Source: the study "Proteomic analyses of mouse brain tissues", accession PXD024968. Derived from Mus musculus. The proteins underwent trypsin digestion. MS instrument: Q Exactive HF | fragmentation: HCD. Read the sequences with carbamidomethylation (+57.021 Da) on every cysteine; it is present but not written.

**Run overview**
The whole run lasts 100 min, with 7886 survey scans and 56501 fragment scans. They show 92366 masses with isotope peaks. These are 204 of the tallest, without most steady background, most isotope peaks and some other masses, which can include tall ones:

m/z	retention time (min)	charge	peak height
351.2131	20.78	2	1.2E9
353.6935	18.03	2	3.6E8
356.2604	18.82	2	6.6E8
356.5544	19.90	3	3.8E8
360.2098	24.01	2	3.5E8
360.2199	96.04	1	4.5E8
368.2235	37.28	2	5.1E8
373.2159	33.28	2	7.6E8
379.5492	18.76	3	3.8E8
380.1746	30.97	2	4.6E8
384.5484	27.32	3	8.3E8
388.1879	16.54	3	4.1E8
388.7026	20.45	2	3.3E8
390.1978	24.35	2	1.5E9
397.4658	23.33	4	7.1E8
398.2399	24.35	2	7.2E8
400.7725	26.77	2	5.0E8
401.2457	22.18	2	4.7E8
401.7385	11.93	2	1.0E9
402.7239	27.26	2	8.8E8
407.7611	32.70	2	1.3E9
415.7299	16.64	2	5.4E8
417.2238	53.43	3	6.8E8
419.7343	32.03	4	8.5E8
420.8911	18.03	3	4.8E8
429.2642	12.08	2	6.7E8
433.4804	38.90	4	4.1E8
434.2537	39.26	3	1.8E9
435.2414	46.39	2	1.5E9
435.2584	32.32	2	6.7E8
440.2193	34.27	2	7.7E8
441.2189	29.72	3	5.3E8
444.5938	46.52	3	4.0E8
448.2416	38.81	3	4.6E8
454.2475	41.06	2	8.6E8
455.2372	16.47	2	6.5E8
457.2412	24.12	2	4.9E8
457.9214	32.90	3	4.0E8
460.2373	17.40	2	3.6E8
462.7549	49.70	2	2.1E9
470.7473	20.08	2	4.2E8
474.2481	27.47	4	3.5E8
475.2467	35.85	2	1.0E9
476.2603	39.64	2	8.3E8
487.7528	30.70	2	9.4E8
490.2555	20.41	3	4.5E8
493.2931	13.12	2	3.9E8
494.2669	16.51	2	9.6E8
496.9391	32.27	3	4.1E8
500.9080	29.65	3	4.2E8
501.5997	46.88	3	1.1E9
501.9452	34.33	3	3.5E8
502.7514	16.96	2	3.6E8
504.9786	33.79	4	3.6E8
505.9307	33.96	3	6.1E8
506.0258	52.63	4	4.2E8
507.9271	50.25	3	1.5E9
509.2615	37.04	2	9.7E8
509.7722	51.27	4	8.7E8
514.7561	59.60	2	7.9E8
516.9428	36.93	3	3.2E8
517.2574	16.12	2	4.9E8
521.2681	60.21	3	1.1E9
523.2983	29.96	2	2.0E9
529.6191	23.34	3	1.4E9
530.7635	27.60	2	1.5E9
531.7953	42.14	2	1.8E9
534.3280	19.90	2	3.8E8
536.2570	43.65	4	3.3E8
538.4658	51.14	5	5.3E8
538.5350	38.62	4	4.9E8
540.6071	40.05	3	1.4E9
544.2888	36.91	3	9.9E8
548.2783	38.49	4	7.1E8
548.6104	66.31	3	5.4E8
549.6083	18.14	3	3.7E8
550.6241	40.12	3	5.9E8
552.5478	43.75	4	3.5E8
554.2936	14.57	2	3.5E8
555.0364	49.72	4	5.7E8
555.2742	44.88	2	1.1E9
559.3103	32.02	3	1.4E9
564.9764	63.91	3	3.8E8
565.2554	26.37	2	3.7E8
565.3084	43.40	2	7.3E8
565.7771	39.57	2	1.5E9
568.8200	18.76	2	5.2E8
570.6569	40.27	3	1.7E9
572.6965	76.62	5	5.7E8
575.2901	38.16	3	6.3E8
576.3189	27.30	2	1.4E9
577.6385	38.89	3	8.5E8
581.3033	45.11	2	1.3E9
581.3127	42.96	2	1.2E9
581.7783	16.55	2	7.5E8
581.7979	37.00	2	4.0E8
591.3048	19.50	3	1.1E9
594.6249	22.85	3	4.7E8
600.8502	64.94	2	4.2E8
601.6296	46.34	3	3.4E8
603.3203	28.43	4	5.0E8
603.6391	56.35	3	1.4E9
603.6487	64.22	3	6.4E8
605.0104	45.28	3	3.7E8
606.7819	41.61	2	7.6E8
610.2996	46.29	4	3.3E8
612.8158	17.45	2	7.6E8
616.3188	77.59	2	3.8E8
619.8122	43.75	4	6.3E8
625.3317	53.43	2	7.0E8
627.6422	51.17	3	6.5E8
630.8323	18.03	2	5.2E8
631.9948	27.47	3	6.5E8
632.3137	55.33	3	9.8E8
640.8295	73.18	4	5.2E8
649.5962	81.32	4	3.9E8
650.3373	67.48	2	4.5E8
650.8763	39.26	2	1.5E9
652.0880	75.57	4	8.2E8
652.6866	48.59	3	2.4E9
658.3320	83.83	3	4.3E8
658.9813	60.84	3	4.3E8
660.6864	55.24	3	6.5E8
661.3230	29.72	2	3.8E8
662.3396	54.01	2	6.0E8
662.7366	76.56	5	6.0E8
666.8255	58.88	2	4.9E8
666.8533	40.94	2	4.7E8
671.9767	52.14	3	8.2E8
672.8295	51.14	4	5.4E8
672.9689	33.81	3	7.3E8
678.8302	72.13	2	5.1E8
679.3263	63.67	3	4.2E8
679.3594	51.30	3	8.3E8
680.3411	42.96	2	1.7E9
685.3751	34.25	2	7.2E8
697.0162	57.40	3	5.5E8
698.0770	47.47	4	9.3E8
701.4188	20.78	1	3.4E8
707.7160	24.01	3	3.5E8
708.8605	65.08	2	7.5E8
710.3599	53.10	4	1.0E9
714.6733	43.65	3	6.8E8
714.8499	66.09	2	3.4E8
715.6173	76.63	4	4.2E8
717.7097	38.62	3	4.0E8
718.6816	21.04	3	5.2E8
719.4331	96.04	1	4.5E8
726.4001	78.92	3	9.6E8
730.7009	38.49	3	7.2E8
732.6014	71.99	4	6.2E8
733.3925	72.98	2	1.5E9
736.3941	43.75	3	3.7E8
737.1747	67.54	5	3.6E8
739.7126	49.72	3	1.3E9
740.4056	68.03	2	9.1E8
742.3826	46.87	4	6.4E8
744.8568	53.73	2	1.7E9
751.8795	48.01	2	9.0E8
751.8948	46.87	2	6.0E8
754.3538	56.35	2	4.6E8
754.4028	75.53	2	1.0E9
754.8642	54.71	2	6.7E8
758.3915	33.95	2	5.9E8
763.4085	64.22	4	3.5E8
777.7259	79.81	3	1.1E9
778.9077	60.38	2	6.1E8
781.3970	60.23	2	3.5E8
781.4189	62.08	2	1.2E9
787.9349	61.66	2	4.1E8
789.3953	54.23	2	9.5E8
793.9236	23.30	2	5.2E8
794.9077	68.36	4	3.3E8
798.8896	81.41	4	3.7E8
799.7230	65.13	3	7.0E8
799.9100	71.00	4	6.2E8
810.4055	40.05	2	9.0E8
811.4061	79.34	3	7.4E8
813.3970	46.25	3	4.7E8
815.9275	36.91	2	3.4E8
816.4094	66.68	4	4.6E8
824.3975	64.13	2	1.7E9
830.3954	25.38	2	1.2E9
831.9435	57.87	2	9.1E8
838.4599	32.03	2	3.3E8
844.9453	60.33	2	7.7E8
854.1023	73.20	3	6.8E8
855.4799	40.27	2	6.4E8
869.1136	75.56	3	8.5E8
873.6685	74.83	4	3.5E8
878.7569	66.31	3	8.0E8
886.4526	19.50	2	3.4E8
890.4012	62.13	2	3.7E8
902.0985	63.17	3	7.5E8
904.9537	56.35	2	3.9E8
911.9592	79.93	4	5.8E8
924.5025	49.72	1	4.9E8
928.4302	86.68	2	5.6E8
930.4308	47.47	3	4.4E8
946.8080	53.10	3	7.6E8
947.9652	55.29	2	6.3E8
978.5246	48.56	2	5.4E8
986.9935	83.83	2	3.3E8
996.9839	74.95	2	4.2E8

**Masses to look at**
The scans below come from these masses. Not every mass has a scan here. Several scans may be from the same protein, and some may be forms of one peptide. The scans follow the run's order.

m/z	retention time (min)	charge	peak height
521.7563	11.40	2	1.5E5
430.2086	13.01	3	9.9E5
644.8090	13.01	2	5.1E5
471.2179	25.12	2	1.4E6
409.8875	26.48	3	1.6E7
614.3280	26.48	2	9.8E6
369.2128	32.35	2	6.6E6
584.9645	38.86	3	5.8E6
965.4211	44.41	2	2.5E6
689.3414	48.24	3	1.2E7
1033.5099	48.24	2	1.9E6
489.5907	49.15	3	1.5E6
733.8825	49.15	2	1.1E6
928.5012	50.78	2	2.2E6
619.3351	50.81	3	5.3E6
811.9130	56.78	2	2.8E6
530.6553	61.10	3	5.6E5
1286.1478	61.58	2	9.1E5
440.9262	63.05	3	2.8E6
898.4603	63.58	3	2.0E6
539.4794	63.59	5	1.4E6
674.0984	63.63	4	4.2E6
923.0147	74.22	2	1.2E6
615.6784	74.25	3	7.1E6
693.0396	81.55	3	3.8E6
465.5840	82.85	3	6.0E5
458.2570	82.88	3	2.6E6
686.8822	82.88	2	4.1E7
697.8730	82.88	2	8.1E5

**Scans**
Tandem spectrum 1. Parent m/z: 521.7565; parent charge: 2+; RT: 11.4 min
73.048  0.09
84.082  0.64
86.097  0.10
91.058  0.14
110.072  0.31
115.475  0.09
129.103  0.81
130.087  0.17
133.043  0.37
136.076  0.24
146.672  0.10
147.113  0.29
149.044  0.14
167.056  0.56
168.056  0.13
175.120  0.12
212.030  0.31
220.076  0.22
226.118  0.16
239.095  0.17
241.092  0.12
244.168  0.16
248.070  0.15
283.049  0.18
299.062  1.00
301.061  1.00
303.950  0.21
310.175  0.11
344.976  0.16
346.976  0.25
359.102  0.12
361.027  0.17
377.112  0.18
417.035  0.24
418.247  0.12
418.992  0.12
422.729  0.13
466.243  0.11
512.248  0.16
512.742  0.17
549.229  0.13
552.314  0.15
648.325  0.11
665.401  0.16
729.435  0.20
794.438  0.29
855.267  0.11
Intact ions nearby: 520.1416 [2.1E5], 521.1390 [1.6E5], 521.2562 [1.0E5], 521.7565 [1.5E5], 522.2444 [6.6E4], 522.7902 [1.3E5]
Top hit: CSEINKYK as its M+1 isotope
Estimated confidence: near certain
Protein: Carnosine N-methyltransferase (Carnmt1, Q80UY1)
Matched peaks: 129.103 (y1-H2O), 84.082 (imm K-NH3), 133.043 (a1), 794.438 (y6), 147.113 (y1), 136.076 (imm Y), 220.076 (a2), 377.112 (b3), 130.087 (y1-NH3), 512.742 (precursor-NH3(2+)), 512.248 (precursor-H2O(2+)), 665.401 (y5), 248.070 (b2), 552.314 (y4), 359.102 (b3-H2O), 310.175 (y2), 86.097 (imm L/I)

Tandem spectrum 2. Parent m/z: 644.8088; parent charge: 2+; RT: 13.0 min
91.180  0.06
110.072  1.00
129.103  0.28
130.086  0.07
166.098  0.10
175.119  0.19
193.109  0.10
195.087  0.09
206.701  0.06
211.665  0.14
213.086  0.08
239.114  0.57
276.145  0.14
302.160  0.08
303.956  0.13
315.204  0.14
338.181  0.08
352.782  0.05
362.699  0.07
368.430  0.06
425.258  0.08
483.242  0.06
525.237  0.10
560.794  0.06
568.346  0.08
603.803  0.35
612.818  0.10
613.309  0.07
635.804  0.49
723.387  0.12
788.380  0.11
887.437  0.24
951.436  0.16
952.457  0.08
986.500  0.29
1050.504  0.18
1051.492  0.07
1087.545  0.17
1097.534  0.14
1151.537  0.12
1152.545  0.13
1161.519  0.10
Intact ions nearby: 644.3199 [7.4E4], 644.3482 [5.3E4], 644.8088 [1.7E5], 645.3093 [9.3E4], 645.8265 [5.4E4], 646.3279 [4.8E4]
Top hit: HTVYSM[Oxidation]EHIR
Estimated confidence: near certain
Protein: Alpha-actinin-3 (Actn3, O88990)
Matched peaks: 110.072 (imm H), 239.114 (b2), 635.804 (precursor-H2O(2+)), 986.500 (y8-CH4SO), 887.437 (y7-CH4SO), 175.119 (y1), 1050.504 (y8), 951.436 (y7), 1152.545 (y9 iso1), 1151.537 (y9), 788.380 (y6), 425.258 (y3), 338.181 (b3), 483.242 (b4-H2O)

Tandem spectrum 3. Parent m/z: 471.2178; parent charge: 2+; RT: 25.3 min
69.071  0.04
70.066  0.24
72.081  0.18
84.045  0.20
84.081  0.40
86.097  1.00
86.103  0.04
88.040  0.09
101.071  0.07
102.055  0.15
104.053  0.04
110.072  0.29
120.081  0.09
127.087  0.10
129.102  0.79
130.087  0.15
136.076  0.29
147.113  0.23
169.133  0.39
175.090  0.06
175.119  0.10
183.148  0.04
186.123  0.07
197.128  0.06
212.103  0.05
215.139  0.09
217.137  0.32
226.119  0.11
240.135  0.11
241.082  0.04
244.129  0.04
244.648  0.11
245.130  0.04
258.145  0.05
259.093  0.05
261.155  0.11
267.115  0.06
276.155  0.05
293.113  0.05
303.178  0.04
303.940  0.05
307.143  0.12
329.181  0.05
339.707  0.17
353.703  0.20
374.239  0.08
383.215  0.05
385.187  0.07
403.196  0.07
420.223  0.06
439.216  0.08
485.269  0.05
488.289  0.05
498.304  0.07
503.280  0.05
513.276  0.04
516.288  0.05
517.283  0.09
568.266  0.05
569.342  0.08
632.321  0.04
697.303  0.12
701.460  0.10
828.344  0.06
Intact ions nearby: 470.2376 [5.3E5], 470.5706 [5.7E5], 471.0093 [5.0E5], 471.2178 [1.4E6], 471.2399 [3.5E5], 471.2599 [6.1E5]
Top hit: LMEEYEK
Estimated confidence: near certain
Protein: Alpha-actinin-3 (Actn3, O88990)
Matched peaks: 86.097 (imm L/I), 129.102 (y1-H2O), 84.081 (imm K-NH3), 217.137 (a2), 136.076 (imm Y), 147.113 (y1), 84.045 (imm E-H2O), 130.087 (y1-NH3), 102.055 (imm E), 697.303 (y5), 439.216 (y3), 828.344 (y6), 276.155 (y2), 258.145 (y2-H2O), 568.266 (y4), 245.130 (b2), 104.053 (imm M)

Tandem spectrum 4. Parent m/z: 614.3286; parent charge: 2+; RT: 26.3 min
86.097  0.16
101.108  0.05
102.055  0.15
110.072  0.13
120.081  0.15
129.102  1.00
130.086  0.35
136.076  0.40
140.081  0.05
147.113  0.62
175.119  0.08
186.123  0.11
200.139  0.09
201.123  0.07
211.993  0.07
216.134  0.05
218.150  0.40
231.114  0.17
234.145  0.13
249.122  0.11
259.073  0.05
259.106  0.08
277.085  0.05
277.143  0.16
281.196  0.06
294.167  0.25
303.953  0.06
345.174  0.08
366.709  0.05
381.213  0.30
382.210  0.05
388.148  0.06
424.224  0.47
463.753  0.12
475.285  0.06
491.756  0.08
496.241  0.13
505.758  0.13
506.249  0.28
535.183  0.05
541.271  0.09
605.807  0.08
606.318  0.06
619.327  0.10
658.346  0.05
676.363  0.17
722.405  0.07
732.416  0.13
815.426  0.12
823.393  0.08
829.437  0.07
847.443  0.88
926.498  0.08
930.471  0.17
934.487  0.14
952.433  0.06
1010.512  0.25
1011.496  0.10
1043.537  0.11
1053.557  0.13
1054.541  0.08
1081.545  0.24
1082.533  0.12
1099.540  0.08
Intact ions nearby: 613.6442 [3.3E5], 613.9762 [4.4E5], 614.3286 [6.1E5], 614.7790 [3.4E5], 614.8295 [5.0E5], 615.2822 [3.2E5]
Top hit: HRPDLIDYAK
Estimated confidence: near certain
Protein: Alpha-actinin-3 (Actn3, O88990)
Matched peaks: 129.102 (y1-H2O), 847.443 (b7), 147.113 (y1), 424.224 (b7(2+)), 218.150 (y2), 136.076 (imm Y), 130.086 (y1-NH3), 381.213 (y3), 506.249 (b4), 294.167 (b2), 1010.512 (b8), 1081.545 (b9), 86.097 (imm L/I), 277.143 (b2-NH3), 934.487 (y8), 732.416 (b6), 505.758 (b8(2+)), 110.072 (imm H), 496.241 (y4), 619.327 (b5), 541.271 (b9(2+)), 200.139 (y2-H2O), 605.807 (precursor-NH3(2+)), 829.437 (b7-H2O), 722.405 (y6), 201.123 (y2-NH3), 366.709 (b6(2+)), 101.108 (imm K)

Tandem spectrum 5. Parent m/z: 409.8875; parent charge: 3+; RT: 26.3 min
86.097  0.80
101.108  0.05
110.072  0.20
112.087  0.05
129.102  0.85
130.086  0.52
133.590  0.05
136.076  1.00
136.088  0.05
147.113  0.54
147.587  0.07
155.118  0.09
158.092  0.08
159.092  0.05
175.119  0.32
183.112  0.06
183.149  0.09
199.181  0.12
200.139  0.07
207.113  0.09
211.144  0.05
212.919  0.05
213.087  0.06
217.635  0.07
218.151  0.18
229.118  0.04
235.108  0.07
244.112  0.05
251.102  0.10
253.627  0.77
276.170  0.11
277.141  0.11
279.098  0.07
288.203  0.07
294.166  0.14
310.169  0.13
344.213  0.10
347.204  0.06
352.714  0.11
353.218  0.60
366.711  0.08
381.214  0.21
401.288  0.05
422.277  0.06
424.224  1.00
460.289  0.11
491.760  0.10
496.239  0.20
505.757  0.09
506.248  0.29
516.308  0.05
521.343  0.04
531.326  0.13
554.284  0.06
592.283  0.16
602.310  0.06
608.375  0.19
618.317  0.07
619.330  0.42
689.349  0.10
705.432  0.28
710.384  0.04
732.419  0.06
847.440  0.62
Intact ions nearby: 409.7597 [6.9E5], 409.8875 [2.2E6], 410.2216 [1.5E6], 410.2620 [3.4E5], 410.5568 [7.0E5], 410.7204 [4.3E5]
The same neutral mass as scan 4, at another charge and at about the same time. The peaks in common include that scan's b6(2+), b7, b7(2+), b8(2+), y1, y2, y3 and y4.
Top hit: HRPDLIDYAK
Estimated confidence: near certain
Protein: Alpha-actinin-3 (Actn3, O88990)
Matched peaks: 424.224 (b7(2+)), 136.076 (imm Y), 129.102 (y1-H2O), 86.097 (imm L/I), 253.627 (b4(2+)), 847.440 (b7), 147.113 (y1), 130.086 (y1-NH3), 619.330 (b5), 506.248 (b4), 381.214 (y3), 110.072 (imm H), 496.239 (y4), 218.151 (y2), 294.166 (b2), 310.169 (b5(2+)), 277.141 (b2-NH3), 251.102 (internal-DY-CO), 207.113 (internal-YA-CO), 505.757 (b8(2+)), 366.711 (b6(2+)), 279.098 (internal-DY), 200.139 (y2-H2O), 235.108 (internal-YA), 147.587 (b2(2+)), 732.419 (b6), 602.310 (b5-NH3), 213.087 (internal-PD), 554.284 (internal-PDLID), 101.108 (imm K), 112.087 (imm R-NH3), 229.118 (internal-DL)
Likely also present: LPSVFKK, charge 2, m/z 409.76; its peaks: 211.144 (b2), 422.277 (y3), 521.343 (y4), 608.375 (y5), 705.432 (y6)

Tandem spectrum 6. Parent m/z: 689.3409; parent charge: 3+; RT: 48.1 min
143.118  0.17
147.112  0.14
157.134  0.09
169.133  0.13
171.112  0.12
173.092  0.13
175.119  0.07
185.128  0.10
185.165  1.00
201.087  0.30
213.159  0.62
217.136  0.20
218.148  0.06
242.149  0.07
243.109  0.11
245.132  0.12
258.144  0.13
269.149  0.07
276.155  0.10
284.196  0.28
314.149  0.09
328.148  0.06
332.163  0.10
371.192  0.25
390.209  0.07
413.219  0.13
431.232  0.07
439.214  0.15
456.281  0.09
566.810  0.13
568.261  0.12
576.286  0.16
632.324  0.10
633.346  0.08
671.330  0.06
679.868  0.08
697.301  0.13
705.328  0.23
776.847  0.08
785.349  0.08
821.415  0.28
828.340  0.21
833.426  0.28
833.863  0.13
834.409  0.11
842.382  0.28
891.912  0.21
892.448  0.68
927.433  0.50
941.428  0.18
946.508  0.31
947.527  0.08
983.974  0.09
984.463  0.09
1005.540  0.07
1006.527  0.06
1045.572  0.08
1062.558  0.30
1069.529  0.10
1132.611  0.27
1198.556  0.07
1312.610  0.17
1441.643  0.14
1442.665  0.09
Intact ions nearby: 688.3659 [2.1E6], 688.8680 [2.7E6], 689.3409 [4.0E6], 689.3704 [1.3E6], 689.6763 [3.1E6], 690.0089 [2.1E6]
Against scan 3, the neutral mass is about 1124.58 Da heavier. Recurring here: that scan's y1, y2, y3, y4, y5 and y6.
Top hit: VLAVNQENEKLMEEYEK
Estimated confidence: near certain
Protein: Alpha-actinin-3 (Actn3, O88990)
Matched peaks: 185.165 (a2), 213.159 (b2), 927.433 (y15(2+)), 842.382 (y13(2+)), 284.196 (b3), 828.340 (y6), 891.912 (y14(2+)), 941.428 (y7), 1312.610 (y10), 143.118 (internal-AV-CO), 439.214 (y3), 147.112 (y1), 1441.643 (y11), 697.301 (y5), 833.863 (y13-NH3(2+)), 258.144 (y2-H2O), 568.261 (y4), 171.112 (internal-AV), 243.109 (internal-NQ), 185.128 (internal-LA), 276.155 (y2), 1069.529 (y8), 157.134 (internal-LA-CO), 983.974 (y16(2+)), 785.349 (y12(2+)), 776.847 (y12-NH3(2+)), 1198.556 (y9)
Likely also present: IMSVIKEWGTGR, charge 2, m/z 688.87; its peaks: 175.119 (y1), 245.132 (b2), 332.163 (b3), 390.209 (y4), 431.232 (b4), 576.286 (y5), 705.328 (y6), 833.426 (y7), 946.508 (y8), 1045.572 (y9), 1132.611 (y10)

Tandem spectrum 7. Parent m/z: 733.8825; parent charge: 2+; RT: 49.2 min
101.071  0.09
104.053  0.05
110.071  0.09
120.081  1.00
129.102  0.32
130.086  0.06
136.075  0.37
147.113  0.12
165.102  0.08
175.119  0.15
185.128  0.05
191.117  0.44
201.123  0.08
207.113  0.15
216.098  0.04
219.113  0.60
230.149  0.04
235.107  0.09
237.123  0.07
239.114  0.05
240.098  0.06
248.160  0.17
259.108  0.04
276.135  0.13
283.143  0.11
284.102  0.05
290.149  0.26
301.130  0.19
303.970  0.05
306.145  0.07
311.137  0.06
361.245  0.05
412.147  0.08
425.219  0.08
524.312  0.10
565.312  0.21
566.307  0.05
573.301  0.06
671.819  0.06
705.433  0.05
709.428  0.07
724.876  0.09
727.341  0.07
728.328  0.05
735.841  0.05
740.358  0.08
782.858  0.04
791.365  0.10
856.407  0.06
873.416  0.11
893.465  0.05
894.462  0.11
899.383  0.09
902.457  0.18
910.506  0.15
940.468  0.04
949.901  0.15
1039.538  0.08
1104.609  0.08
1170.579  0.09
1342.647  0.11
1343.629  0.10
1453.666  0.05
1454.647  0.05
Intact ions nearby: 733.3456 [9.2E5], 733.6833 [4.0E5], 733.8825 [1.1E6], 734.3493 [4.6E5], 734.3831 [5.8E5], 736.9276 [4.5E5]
Top hit: LSRTDLTDYLNR
Estimated confidence: very likely
Protein: Cytochrome b-c1 complex subunit 1, mitochondrial (Uqcrc1, Q9CZ13)
Matched peaks: 136.075 (imm Y), 565.312 (y4), 902.457 (b8), 175.119 (y1), 894.462 (y7), 724.876 (precursor-H2O(2+)), 201.123 (b2), 573.301 (b5)
Likely also present: FAAYFQQGDMESNGKYITK, charge 3, m/z 733.35; its peaks: 147.113 (y1), 219.113 (b2), 248.160 (y2), 290.149 (b3), 361.245 (y3), 709.428 (y6), 1039.538 (y9), 1170.579 (y10)

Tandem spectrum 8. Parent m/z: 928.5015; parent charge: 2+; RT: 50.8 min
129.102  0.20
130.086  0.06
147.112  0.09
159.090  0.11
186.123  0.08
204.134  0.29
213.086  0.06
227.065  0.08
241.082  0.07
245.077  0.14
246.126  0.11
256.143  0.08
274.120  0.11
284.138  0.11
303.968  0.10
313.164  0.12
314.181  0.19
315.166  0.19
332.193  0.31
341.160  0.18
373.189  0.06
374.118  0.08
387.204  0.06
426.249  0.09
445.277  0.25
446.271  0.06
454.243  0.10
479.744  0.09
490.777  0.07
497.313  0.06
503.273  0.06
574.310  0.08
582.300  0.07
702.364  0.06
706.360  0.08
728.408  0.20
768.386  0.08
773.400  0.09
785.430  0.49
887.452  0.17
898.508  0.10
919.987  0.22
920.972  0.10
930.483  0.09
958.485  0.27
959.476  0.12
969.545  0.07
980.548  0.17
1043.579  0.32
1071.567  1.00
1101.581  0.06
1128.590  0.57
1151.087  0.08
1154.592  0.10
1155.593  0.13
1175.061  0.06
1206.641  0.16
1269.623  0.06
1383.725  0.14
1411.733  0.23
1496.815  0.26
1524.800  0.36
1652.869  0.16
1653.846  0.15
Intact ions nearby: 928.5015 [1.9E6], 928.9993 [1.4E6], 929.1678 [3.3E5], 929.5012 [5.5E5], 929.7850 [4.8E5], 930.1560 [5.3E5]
Top hit: RQFAAQANAIGPWIQGK
Estimated confidence: near certain
Protein: Alpha-actinin-3 (Actn3, O88990)
Matched peaks: 1071.567 (b10), 1128.590 (b11), 785.430 (y7), 1524.800 (b14), 1043.579 (a10), 332.193 (y3), 204.134 (y2), 958.485 (b9), 1496.815 (a14), 445.277 (y4), 1411.733 (b13), 919.987 (precursor-NH3(2+)), 129.102 (y1-H2O), 728.408 (y6), 314.181 (y3-H2O), 315.166 (y3-NH3), 341.160 (internal-GPW), 887.452 (b8), 1652.869 (b15), 1383.725 (a13), 284.138 (internal-PW), 159.090 (imm W), 454.243 (internal-IGPW), 898.508 (y8), 479.744 (b9(2+)), 147.112 (y1), 773.400 (b7), 930.483 (a9), 706.360 (b13(2+)), 186.123 (y2-H2O), 574.310 (b5), 256.143 (internal-PW-CO), 582.300 (internal-PWIQG), 969.545 (y9), 702.364 (b6), 503.273 (b4), 130.086 (y1-NH3)

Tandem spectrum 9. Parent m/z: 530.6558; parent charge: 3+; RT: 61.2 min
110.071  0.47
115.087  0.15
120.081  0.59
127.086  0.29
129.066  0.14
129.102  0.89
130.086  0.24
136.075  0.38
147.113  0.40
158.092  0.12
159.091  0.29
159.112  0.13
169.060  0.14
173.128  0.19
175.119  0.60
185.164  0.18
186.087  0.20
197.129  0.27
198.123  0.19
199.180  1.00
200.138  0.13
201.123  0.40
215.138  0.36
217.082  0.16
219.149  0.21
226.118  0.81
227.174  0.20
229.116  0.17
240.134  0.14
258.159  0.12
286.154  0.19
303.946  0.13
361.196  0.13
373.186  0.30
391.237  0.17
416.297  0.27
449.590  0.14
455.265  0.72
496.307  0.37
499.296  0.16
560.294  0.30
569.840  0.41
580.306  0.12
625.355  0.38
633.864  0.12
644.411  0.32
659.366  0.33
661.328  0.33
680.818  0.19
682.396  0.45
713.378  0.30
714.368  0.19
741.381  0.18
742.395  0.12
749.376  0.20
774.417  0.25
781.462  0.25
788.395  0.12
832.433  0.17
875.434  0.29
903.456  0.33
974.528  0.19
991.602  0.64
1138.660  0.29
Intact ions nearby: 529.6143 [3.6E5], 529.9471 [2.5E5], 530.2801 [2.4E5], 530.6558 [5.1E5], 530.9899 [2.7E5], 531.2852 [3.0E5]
Top hit: LLPQFPLHLDKIR
Estimated confidence: near certain
Protein: Carnosine N-methyltransferase (Carnmt1, Q80UY1)
Matched peaks: 199.180 (a2), 455.265 (y11(3+)), 991.602 (y8), 175.119 (y1), 120.081 (imm F), 110.071 (imm H), 682.396 (y11(2+)), 569.840 (y9(2+)), 625.355 (y10-NH3(2+)), 496.307 (y8(2+)), 644.411 (y5), 373.186 (internal-PQF), 1138.660 (y9), 416.297 (y3), 781.462 (y6), 227.174 (b2), 391.237 (y6(2+)), 200.138 (y3-NH3(2+)), 158.092 (y1-NH3), 633.864 (y10(2+))

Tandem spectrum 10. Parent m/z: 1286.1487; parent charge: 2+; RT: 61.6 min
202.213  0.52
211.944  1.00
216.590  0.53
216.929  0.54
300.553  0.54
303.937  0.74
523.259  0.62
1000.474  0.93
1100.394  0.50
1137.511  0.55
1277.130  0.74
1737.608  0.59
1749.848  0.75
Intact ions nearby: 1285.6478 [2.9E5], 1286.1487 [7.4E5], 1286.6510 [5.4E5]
Top hit: SNIDRLEGDHQLLQESLVFDNK as its M+1 isotope
Estimated confidence: toss-up
Protein: Alpha-actinin-3 (Actn3, O88990), if the peptide is right
Matched peaks: 1000.474 (b9), 1277.130 (precursor-NH3(2+)), 523.259 (y4), 1137.511 (b10)

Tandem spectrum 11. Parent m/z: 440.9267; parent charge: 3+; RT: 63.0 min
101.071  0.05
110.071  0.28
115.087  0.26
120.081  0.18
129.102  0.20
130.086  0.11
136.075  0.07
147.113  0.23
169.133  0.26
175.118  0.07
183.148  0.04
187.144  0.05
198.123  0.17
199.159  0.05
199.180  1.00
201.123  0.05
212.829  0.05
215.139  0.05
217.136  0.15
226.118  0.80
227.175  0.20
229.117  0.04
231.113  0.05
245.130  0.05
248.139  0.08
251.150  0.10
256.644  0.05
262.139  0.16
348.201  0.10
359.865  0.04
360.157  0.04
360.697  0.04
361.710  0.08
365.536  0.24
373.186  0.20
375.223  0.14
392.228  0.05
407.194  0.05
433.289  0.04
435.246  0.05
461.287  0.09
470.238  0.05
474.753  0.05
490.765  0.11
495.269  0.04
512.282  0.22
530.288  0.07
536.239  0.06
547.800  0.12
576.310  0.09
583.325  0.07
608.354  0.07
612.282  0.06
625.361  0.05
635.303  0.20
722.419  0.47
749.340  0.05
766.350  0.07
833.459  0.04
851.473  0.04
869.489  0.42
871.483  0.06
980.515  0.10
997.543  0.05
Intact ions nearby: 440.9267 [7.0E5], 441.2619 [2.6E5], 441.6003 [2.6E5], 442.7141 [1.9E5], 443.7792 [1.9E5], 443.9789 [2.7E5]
Relative to scan 9, the neutral mass is about 269.19 Da lighter. Recurring here: that scan's b2. Shifted by that mass, divided by the ion's charge: scan 9's y3 to 147.113 (y1 here), y5 to 375.223 (y3 here), y6 to 512.282 (y4 here), y6(2+) to 256.644 (y4(2+) here), y8 to 722.419 (y6 here).
Top hit: LLPQFPLHLDK
Estimated confidence: near certain
Protein: Carnosine N-methyltransferase (Carnmt1, Q80UY1)
Matched peaks: 199.180 (a2), 226.118 (internal-PQ), 722.419 (y6), 869.489 (y7), 110.071 (imm H), 365.536 (y9(3+)), 147.113 (y1), 512.282 (y4), 227.175 (b2), 129.102 (y1-H2O), 373.186 (internal-PQF), 120.081 (imm F), 198.123 (internal-PQ-CO), 262.139 (y2), 375.223 (y3), 547.800 (y9(2+)), 490.765 (y8-NH3(2+)), 130.086 (y1-NH3), 980.515 (y8-NH3), 251.150 (internal-LH), 348.201 (internal-PLH), 576.310 (internal-PLHLD), 461.287 (internal-PLHL), 361.710 (y6(2+)), 583.325 (internal-PQFPL), 435.246 (y7(2+)), 201.123 (internal-LD-CO), 470.238 (internal-PQFP), 625.361 (y5), 997.543 (y8), 256.644 (y4(2+)), 101.071 (imm Q), 229.117 (internal-LD), 495.269 (internal-FPLH), 851.473 (y7-H2O)

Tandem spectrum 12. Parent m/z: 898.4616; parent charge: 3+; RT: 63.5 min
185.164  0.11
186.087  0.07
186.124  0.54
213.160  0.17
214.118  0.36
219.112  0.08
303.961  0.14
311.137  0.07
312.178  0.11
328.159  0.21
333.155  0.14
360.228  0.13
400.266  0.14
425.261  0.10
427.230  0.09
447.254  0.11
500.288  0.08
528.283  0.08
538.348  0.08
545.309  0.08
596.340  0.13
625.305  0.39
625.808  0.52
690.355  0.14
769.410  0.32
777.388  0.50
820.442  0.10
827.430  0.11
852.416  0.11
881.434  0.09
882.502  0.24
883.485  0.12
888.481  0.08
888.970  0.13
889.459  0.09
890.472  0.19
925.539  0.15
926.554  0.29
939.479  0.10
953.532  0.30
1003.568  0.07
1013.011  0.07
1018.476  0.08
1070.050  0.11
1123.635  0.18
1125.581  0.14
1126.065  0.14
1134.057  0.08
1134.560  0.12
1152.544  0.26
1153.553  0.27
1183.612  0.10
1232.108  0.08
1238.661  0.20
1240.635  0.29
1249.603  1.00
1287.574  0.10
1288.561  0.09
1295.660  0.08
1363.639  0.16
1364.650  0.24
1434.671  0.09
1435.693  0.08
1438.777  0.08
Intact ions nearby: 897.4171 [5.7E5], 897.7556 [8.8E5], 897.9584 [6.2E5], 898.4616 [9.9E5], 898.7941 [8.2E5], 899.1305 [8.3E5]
Top hit: NVNVQNFHTSWKDGLALCALIHR
Estimated confidence: near certain
Protein: Alpha-actinin-3 (Actn3, O88990)
Matched peaks: 186.124 (a2), 214.118 (b2), 769.410 (y6), 953.532 (y8), 1240.635 (y21(2+)), 882.502 (y7), 328.159 (b3), 1238.661 (y11), 1123.635 (y10), 1126.065 (b20-H2O(2+)), 1125.581 (y19-NH3(2+)), 1134.560 (y19(2+) iso1), 827.430 (y21(3+)), 1070.050 (y18(2+)), 312.178 (y2), 939.479 (y16(2+)), 820.442 (y14(2+)), 1183.612 (y20(2+)), 425.261 (y3), 427.230 (b4), 538.348 (y4), 1232.108 (y21-NH3(2+)), 1134.057 (y19(2+)), 1013.011 (y17(2+)), 311.137 (b3-NH3)

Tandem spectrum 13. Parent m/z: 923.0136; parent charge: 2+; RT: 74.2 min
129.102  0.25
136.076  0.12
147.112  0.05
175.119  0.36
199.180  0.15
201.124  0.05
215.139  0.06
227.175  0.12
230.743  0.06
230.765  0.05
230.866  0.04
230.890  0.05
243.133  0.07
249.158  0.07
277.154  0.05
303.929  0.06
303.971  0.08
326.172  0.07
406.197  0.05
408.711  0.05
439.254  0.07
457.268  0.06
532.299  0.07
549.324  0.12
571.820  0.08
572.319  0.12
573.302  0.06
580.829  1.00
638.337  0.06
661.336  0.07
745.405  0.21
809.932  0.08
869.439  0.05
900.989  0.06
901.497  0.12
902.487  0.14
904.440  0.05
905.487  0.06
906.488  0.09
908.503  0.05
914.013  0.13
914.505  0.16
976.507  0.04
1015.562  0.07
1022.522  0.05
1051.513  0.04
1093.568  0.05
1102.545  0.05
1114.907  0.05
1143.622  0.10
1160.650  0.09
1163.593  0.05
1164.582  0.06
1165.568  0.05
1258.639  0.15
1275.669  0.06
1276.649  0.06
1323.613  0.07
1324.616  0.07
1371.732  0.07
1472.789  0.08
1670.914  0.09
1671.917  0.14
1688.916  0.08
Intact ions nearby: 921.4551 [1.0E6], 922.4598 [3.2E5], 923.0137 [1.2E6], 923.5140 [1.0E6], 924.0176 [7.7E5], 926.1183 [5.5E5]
Top hit: LLETIDQLQLEFARR
Estimated confidence: near certain
Protein: Alpha-actinin-3 (Actn3, O88990)
Matched peaks: 580.829 (y9(2+)), 175.119 (y1), 745.405 (y12(2+)), 914.505 (precursor-NH3(2+)), 1258.639 (y10-NH3), 199.180 (a2), 902.487 (y7-NH3), 1671.917 (b14 iso1), 914.013 (precursor-H2O(2+)), 227.175 (b2), 572.319 (y9-NH3(2+)), 901.497 (y7-H2O), 549.324 (y4), 1143.622 (y9-NH3), 1670.914 (b14), 1160.650 (y9), 1472.789 (y12-NH3), 571.820 (y9-H2O(2+)), 809.932 (y13(2+)), 532.299 (y4-NH3), 243.133 (internal-LE), 661.336 (y5-NH3), 1371.732 (y11-NH3), 1015.562 (y8-NH3), 439.254 (b4-H2O), 215.139 (internal-TI), 1275.669 (y10), 457.268 (b4), 638.337 (y10(2+)), 908.503 (b8-H2O)

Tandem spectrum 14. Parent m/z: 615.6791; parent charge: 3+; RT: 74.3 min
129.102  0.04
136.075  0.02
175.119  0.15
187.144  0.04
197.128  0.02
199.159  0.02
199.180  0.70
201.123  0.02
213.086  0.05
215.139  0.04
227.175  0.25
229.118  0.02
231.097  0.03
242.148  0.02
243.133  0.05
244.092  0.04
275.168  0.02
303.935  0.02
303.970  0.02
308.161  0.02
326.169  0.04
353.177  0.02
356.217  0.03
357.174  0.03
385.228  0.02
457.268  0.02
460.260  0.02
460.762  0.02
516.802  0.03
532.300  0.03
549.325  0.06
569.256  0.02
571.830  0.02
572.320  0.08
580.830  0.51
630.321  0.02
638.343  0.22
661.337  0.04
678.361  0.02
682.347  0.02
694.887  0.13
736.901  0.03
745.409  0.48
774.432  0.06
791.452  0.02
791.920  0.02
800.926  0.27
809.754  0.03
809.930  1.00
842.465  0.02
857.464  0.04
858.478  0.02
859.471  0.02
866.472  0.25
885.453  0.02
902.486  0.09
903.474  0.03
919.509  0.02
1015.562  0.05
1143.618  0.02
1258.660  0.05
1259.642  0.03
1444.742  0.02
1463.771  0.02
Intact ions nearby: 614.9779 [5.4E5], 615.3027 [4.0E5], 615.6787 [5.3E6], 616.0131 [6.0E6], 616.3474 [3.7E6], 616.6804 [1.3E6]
The same neutral mass as scan 13, at another charge and at about the same time. Recurring here: scan 13's b2, b4, y1, y4, y9(2+), y10(2+), y12(2+) and y13(2+).
Top hit: LLETIDQLQLEFARR
Estimated confidence: near certain
Protein: Alpha-actinin-3 (Actn3, O88990)
Matched peaks: 809.930 (y13(2+)), 199.180 (a2), 580.830 (y9(2+)), 745.409 (y12(2+)), 800.926 (y13-H2O(2+)), 866.472 (y14(2+)), 227.175 (b2), 638.343 (y10(2+)), 175.119 (y1), 694.887 (y11(2+)), 902.486 (y7-NH3), 572.320 (y9-NH3(2+)), 549.325 (y4), 774.432 (y6-NH3), 1258.660 (y10-NH3), 243.133 (internal-LE), 1015.562 (y8-NH3), 213.086 (internal-ET-H2O), 187.144 (internal-TI-CO), 215.139 (internal-TI), 244.092 (internal-DQ), 661.337 (y5-NH3), 857.464 (y14-H2O(2+)), 532.300 (y4-NH3), 231.097 (internal-ET), 357.174 (internal-IDQ), 736.901 (y12-NH3(2+)), 356.217 (b3), 516.802 (y8(2+)), 919.509 (y7), 571.830 (y9-H2O(2+)), 791.452 (y6), 385.228 (y3-NH3), 242.148 (internal-QL), 229.118 (internal-ID), 460.260 (y7(2+)), 457.268 (b4), 678.361 (y5), 275.168 (y4(2+)), 1143.618 (y9-NH3), 197.128 (internal-TI-H2O), 201.123 (internal-ID-CO)

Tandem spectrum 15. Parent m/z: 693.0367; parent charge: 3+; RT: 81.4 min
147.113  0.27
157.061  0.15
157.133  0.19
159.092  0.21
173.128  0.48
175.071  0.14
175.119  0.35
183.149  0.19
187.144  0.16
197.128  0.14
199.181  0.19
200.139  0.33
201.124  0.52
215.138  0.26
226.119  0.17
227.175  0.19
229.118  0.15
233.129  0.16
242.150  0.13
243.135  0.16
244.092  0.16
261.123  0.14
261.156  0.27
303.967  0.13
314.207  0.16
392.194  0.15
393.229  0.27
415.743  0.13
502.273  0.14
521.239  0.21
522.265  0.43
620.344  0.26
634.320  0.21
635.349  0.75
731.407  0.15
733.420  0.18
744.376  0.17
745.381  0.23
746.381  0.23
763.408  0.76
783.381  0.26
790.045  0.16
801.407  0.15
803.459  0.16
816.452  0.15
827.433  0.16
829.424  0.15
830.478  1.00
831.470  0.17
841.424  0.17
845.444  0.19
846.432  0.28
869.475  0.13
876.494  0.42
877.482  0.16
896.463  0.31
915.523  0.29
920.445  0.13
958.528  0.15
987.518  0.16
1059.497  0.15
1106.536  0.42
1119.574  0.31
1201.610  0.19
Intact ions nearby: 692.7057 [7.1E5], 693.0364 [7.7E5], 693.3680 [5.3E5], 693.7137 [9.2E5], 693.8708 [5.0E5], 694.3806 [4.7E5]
Top hit: MEKLLETIDQLQLEFAR
Estimated confidence: near certain
Protein: Alpha-actinin-3 (Actn3, O88990)
Matched peaks: 763.408 (y6), 635.349 (y5), 522.265 (y4), 876.494 (y7), 175.119 (y1), 1119.574 (y9), 393.229 (y3), 746.381 (y6-NH3), 1201.610 (b10), 845.444 (b7), 987.518 (y8-NH3), 827.433 (b7-H2O), 958.528 (b8), 502.273 (b4)

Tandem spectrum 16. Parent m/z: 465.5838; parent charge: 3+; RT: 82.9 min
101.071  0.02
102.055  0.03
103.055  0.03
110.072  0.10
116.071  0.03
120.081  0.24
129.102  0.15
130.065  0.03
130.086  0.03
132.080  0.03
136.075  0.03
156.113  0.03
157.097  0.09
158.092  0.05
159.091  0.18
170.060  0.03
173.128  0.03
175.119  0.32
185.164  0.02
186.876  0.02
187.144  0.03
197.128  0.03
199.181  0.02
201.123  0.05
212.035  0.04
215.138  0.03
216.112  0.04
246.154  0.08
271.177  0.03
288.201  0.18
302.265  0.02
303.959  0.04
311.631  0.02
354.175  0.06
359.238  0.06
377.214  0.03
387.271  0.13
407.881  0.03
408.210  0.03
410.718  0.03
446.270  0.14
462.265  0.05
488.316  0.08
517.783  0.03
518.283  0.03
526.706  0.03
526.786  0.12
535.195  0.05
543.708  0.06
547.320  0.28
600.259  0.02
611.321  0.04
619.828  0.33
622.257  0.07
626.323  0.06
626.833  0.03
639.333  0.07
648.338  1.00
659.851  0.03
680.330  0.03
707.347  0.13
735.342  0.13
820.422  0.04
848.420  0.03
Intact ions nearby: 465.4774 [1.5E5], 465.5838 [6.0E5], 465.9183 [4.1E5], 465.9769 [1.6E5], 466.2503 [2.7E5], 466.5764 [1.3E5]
Top hit: VGWEQLLTSIAR, carrying a sodium ion in place of a proton (+21.982 Da) at an undetermined site
Estimated confidence: very likely
Protein: Alpha-actinin-3 (Actn3, O88990)
Matched peaks: 648.338 (y11(2+)), 619.828 (y10(2+)), 175.119 (y1), 547.320 (y5), 159.091 (imm W), 129.102 (a2), 446.270 (y4), 735.342 (b6), 707.347 (a6), 526.786 (y9(2+)), 157.097 (b2), 246.154 (y2), 639.333 (y11-H2O(2+)), 622.257 (b5), 359.238 (y3), 158.092 (y1-NH3), 201.123 (internal-SI), 611.321 (y10-NH3(2+)), 173.128 (internal-SI-CO), 848.420 (b7), 215.138 (internal-LT), 518.283 (y9-H2O(2+) iso1), 517.783 (y9-H2O(2+)), 197.128 (internal-LT-H2O), 187.144 (internal-LT-CO), 101.071 (imm Q)

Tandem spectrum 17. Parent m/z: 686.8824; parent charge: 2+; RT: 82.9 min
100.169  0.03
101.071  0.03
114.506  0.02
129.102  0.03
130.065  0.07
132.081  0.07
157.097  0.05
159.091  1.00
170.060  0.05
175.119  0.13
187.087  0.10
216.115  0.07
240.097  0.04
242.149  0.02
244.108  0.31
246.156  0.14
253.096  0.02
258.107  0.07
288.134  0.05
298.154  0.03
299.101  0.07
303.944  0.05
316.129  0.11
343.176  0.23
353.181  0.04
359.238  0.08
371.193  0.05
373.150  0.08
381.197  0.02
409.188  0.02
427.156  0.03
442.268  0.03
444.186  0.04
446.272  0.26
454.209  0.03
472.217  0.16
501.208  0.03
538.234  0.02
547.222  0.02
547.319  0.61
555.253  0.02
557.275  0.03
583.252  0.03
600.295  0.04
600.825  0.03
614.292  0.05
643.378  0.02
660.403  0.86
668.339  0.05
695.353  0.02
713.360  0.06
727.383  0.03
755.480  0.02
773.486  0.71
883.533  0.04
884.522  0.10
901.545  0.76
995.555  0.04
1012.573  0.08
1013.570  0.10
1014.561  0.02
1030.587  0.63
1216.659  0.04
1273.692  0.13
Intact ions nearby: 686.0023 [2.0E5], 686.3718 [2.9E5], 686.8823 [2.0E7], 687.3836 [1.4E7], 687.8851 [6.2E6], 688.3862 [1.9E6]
Against scan 16, this peptide measures about 21.98 Da lighter. Recurring here: that scan's b2, y1, y2, y3, y4 and y5. Shifted by that mass: scan 16's b6 to 713.360.
Top hit: VGWEQLLTSIAR
Estimated confidence: near certain
Protein: Alpha-actinin-3 (Actn3, O88990)
Matched peaks: 159.091 (imm W), 660.403 (y6), 901.545 (y8), 773.486 (y7), 1030.587 (y9), 547.319 (y5), 244.108 (internal-GW), 446.272 (y4), 343.176 (b3), 472.217 (b4), 246.156 (y2), 175.119 (y1), 1273.692 (y11), 316.129 (internal-WE), 884.522 (y8-NH3), 359.238 (y3), 373.150 (internal-GWE), 1012.573 (y9-H2O), 258.107 (internal-EQ), 216.115 (internal-GW-CO), 713.360 (b6), 157.097 (b2), 288.134 (internal-WE-CO), 371.193 (internal-EQL), 240.097 (internal-EQ-H2O), 353.181 (internal-EQL-H2O), 444.186 (internal-WEQ), 1216.659 (y10), 883.533 (y8-H2O), 454.209 (b4-H2O), 501.208 (internal-GWEQ), 442.268 (y8-H2O(2+)), 129.102 (a2), 583.252 (b5-NH3), 101.071 (imm Q), 643.378 (y6-NH3), 755.480 (y7-H2O), 695.353 (b6-H2O), 242.149 (internal-QL)

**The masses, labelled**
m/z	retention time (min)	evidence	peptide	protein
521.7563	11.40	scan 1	CSEINKYK as its M+1 isotope	Carnmt1
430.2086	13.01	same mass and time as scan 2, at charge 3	HTVYSM[Oxidation]EHIR	Actn3
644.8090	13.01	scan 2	HTVYSM[Oxidation]EHIR	Actn3
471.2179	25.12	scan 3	LMEEYEK	Actn3
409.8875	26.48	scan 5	HRPDLIDYAK	Actn3
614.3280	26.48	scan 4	HRPDLIDYAK	Actn3
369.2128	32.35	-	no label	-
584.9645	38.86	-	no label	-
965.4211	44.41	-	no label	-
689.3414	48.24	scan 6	VLAVNQENEKLMEEYEK	Actn3
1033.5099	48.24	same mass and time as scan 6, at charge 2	VLAVNQENEKLMEEYEK	Actn3
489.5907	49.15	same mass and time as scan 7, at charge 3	LSRTDLTDYLNR	Uqcrc1
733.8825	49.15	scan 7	LSRTDLTDYLNR	Uqcrc1
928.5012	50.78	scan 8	RQFAAQANAIGPWIQGK	Actn3
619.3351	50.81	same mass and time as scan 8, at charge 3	RQFAAQANAIGPWIQGK	Actn3
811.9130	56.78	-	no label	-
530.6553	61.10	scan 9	LLPQFPLHLDKIR	Carnmt1
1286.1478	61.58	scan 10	SNIDRLEGDHQLLQESLVFDNK as its M+1 isotope (uncertain)	Actn3, if the peptide is right
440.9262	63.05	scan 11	LLPQFPLHLDK	Carnmt1
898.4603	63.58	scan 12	NVNVQNFHTSWKDGLALCALIHR	Actn3
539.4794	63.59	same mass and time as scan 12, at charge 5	NVNVQNFHTSWKDGLALCALIHR	Actn3
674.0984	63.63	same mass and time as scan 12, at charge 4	NVNVQNFHTSWKDGLALCALIHR	Actn3
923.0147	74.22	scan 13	LLETIDQLQLEFARR	Actn3
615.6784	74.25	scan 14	LLETIDQLQLEFARR	Actn3
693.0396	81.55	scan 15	MEKLLETIDQLQLEFAR	Actn3
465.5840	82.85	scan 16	VGWEQLLTSIAR with a sodium ion in place of a proton (+21.982 Da) (unlocalised)	Actn3
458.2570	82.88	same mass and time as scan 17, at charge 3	VGWEQLLTSIAR	Actn3
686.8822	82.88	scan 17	VGWEQLLTSIAR	Actn3
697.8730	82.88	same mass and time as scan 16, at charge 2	VGWEQLLTSIAR and a sodium ion in place of a proton (+21.982 Da), position not fixed by the fragments	Actn3

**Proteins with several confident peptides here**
- Scans 1, 9 and 11: 3 peptides of Carnosine N-methyltransferase (Carnmt1, Q80UY1). These scans cover residues 92-104 and 236-243 of its 400 residues.
- Scans 2, 3, 4, 5, 6, 8, 12, 13, 14, 15, 16 and 17: 9 peptides of Alpha-actinin-3 (Actn3, O88990). These scans cover residues 176-208, 278-294, 513-530, 646-662 and 718-739 of its 900 residues. Scan 10 may belong here too.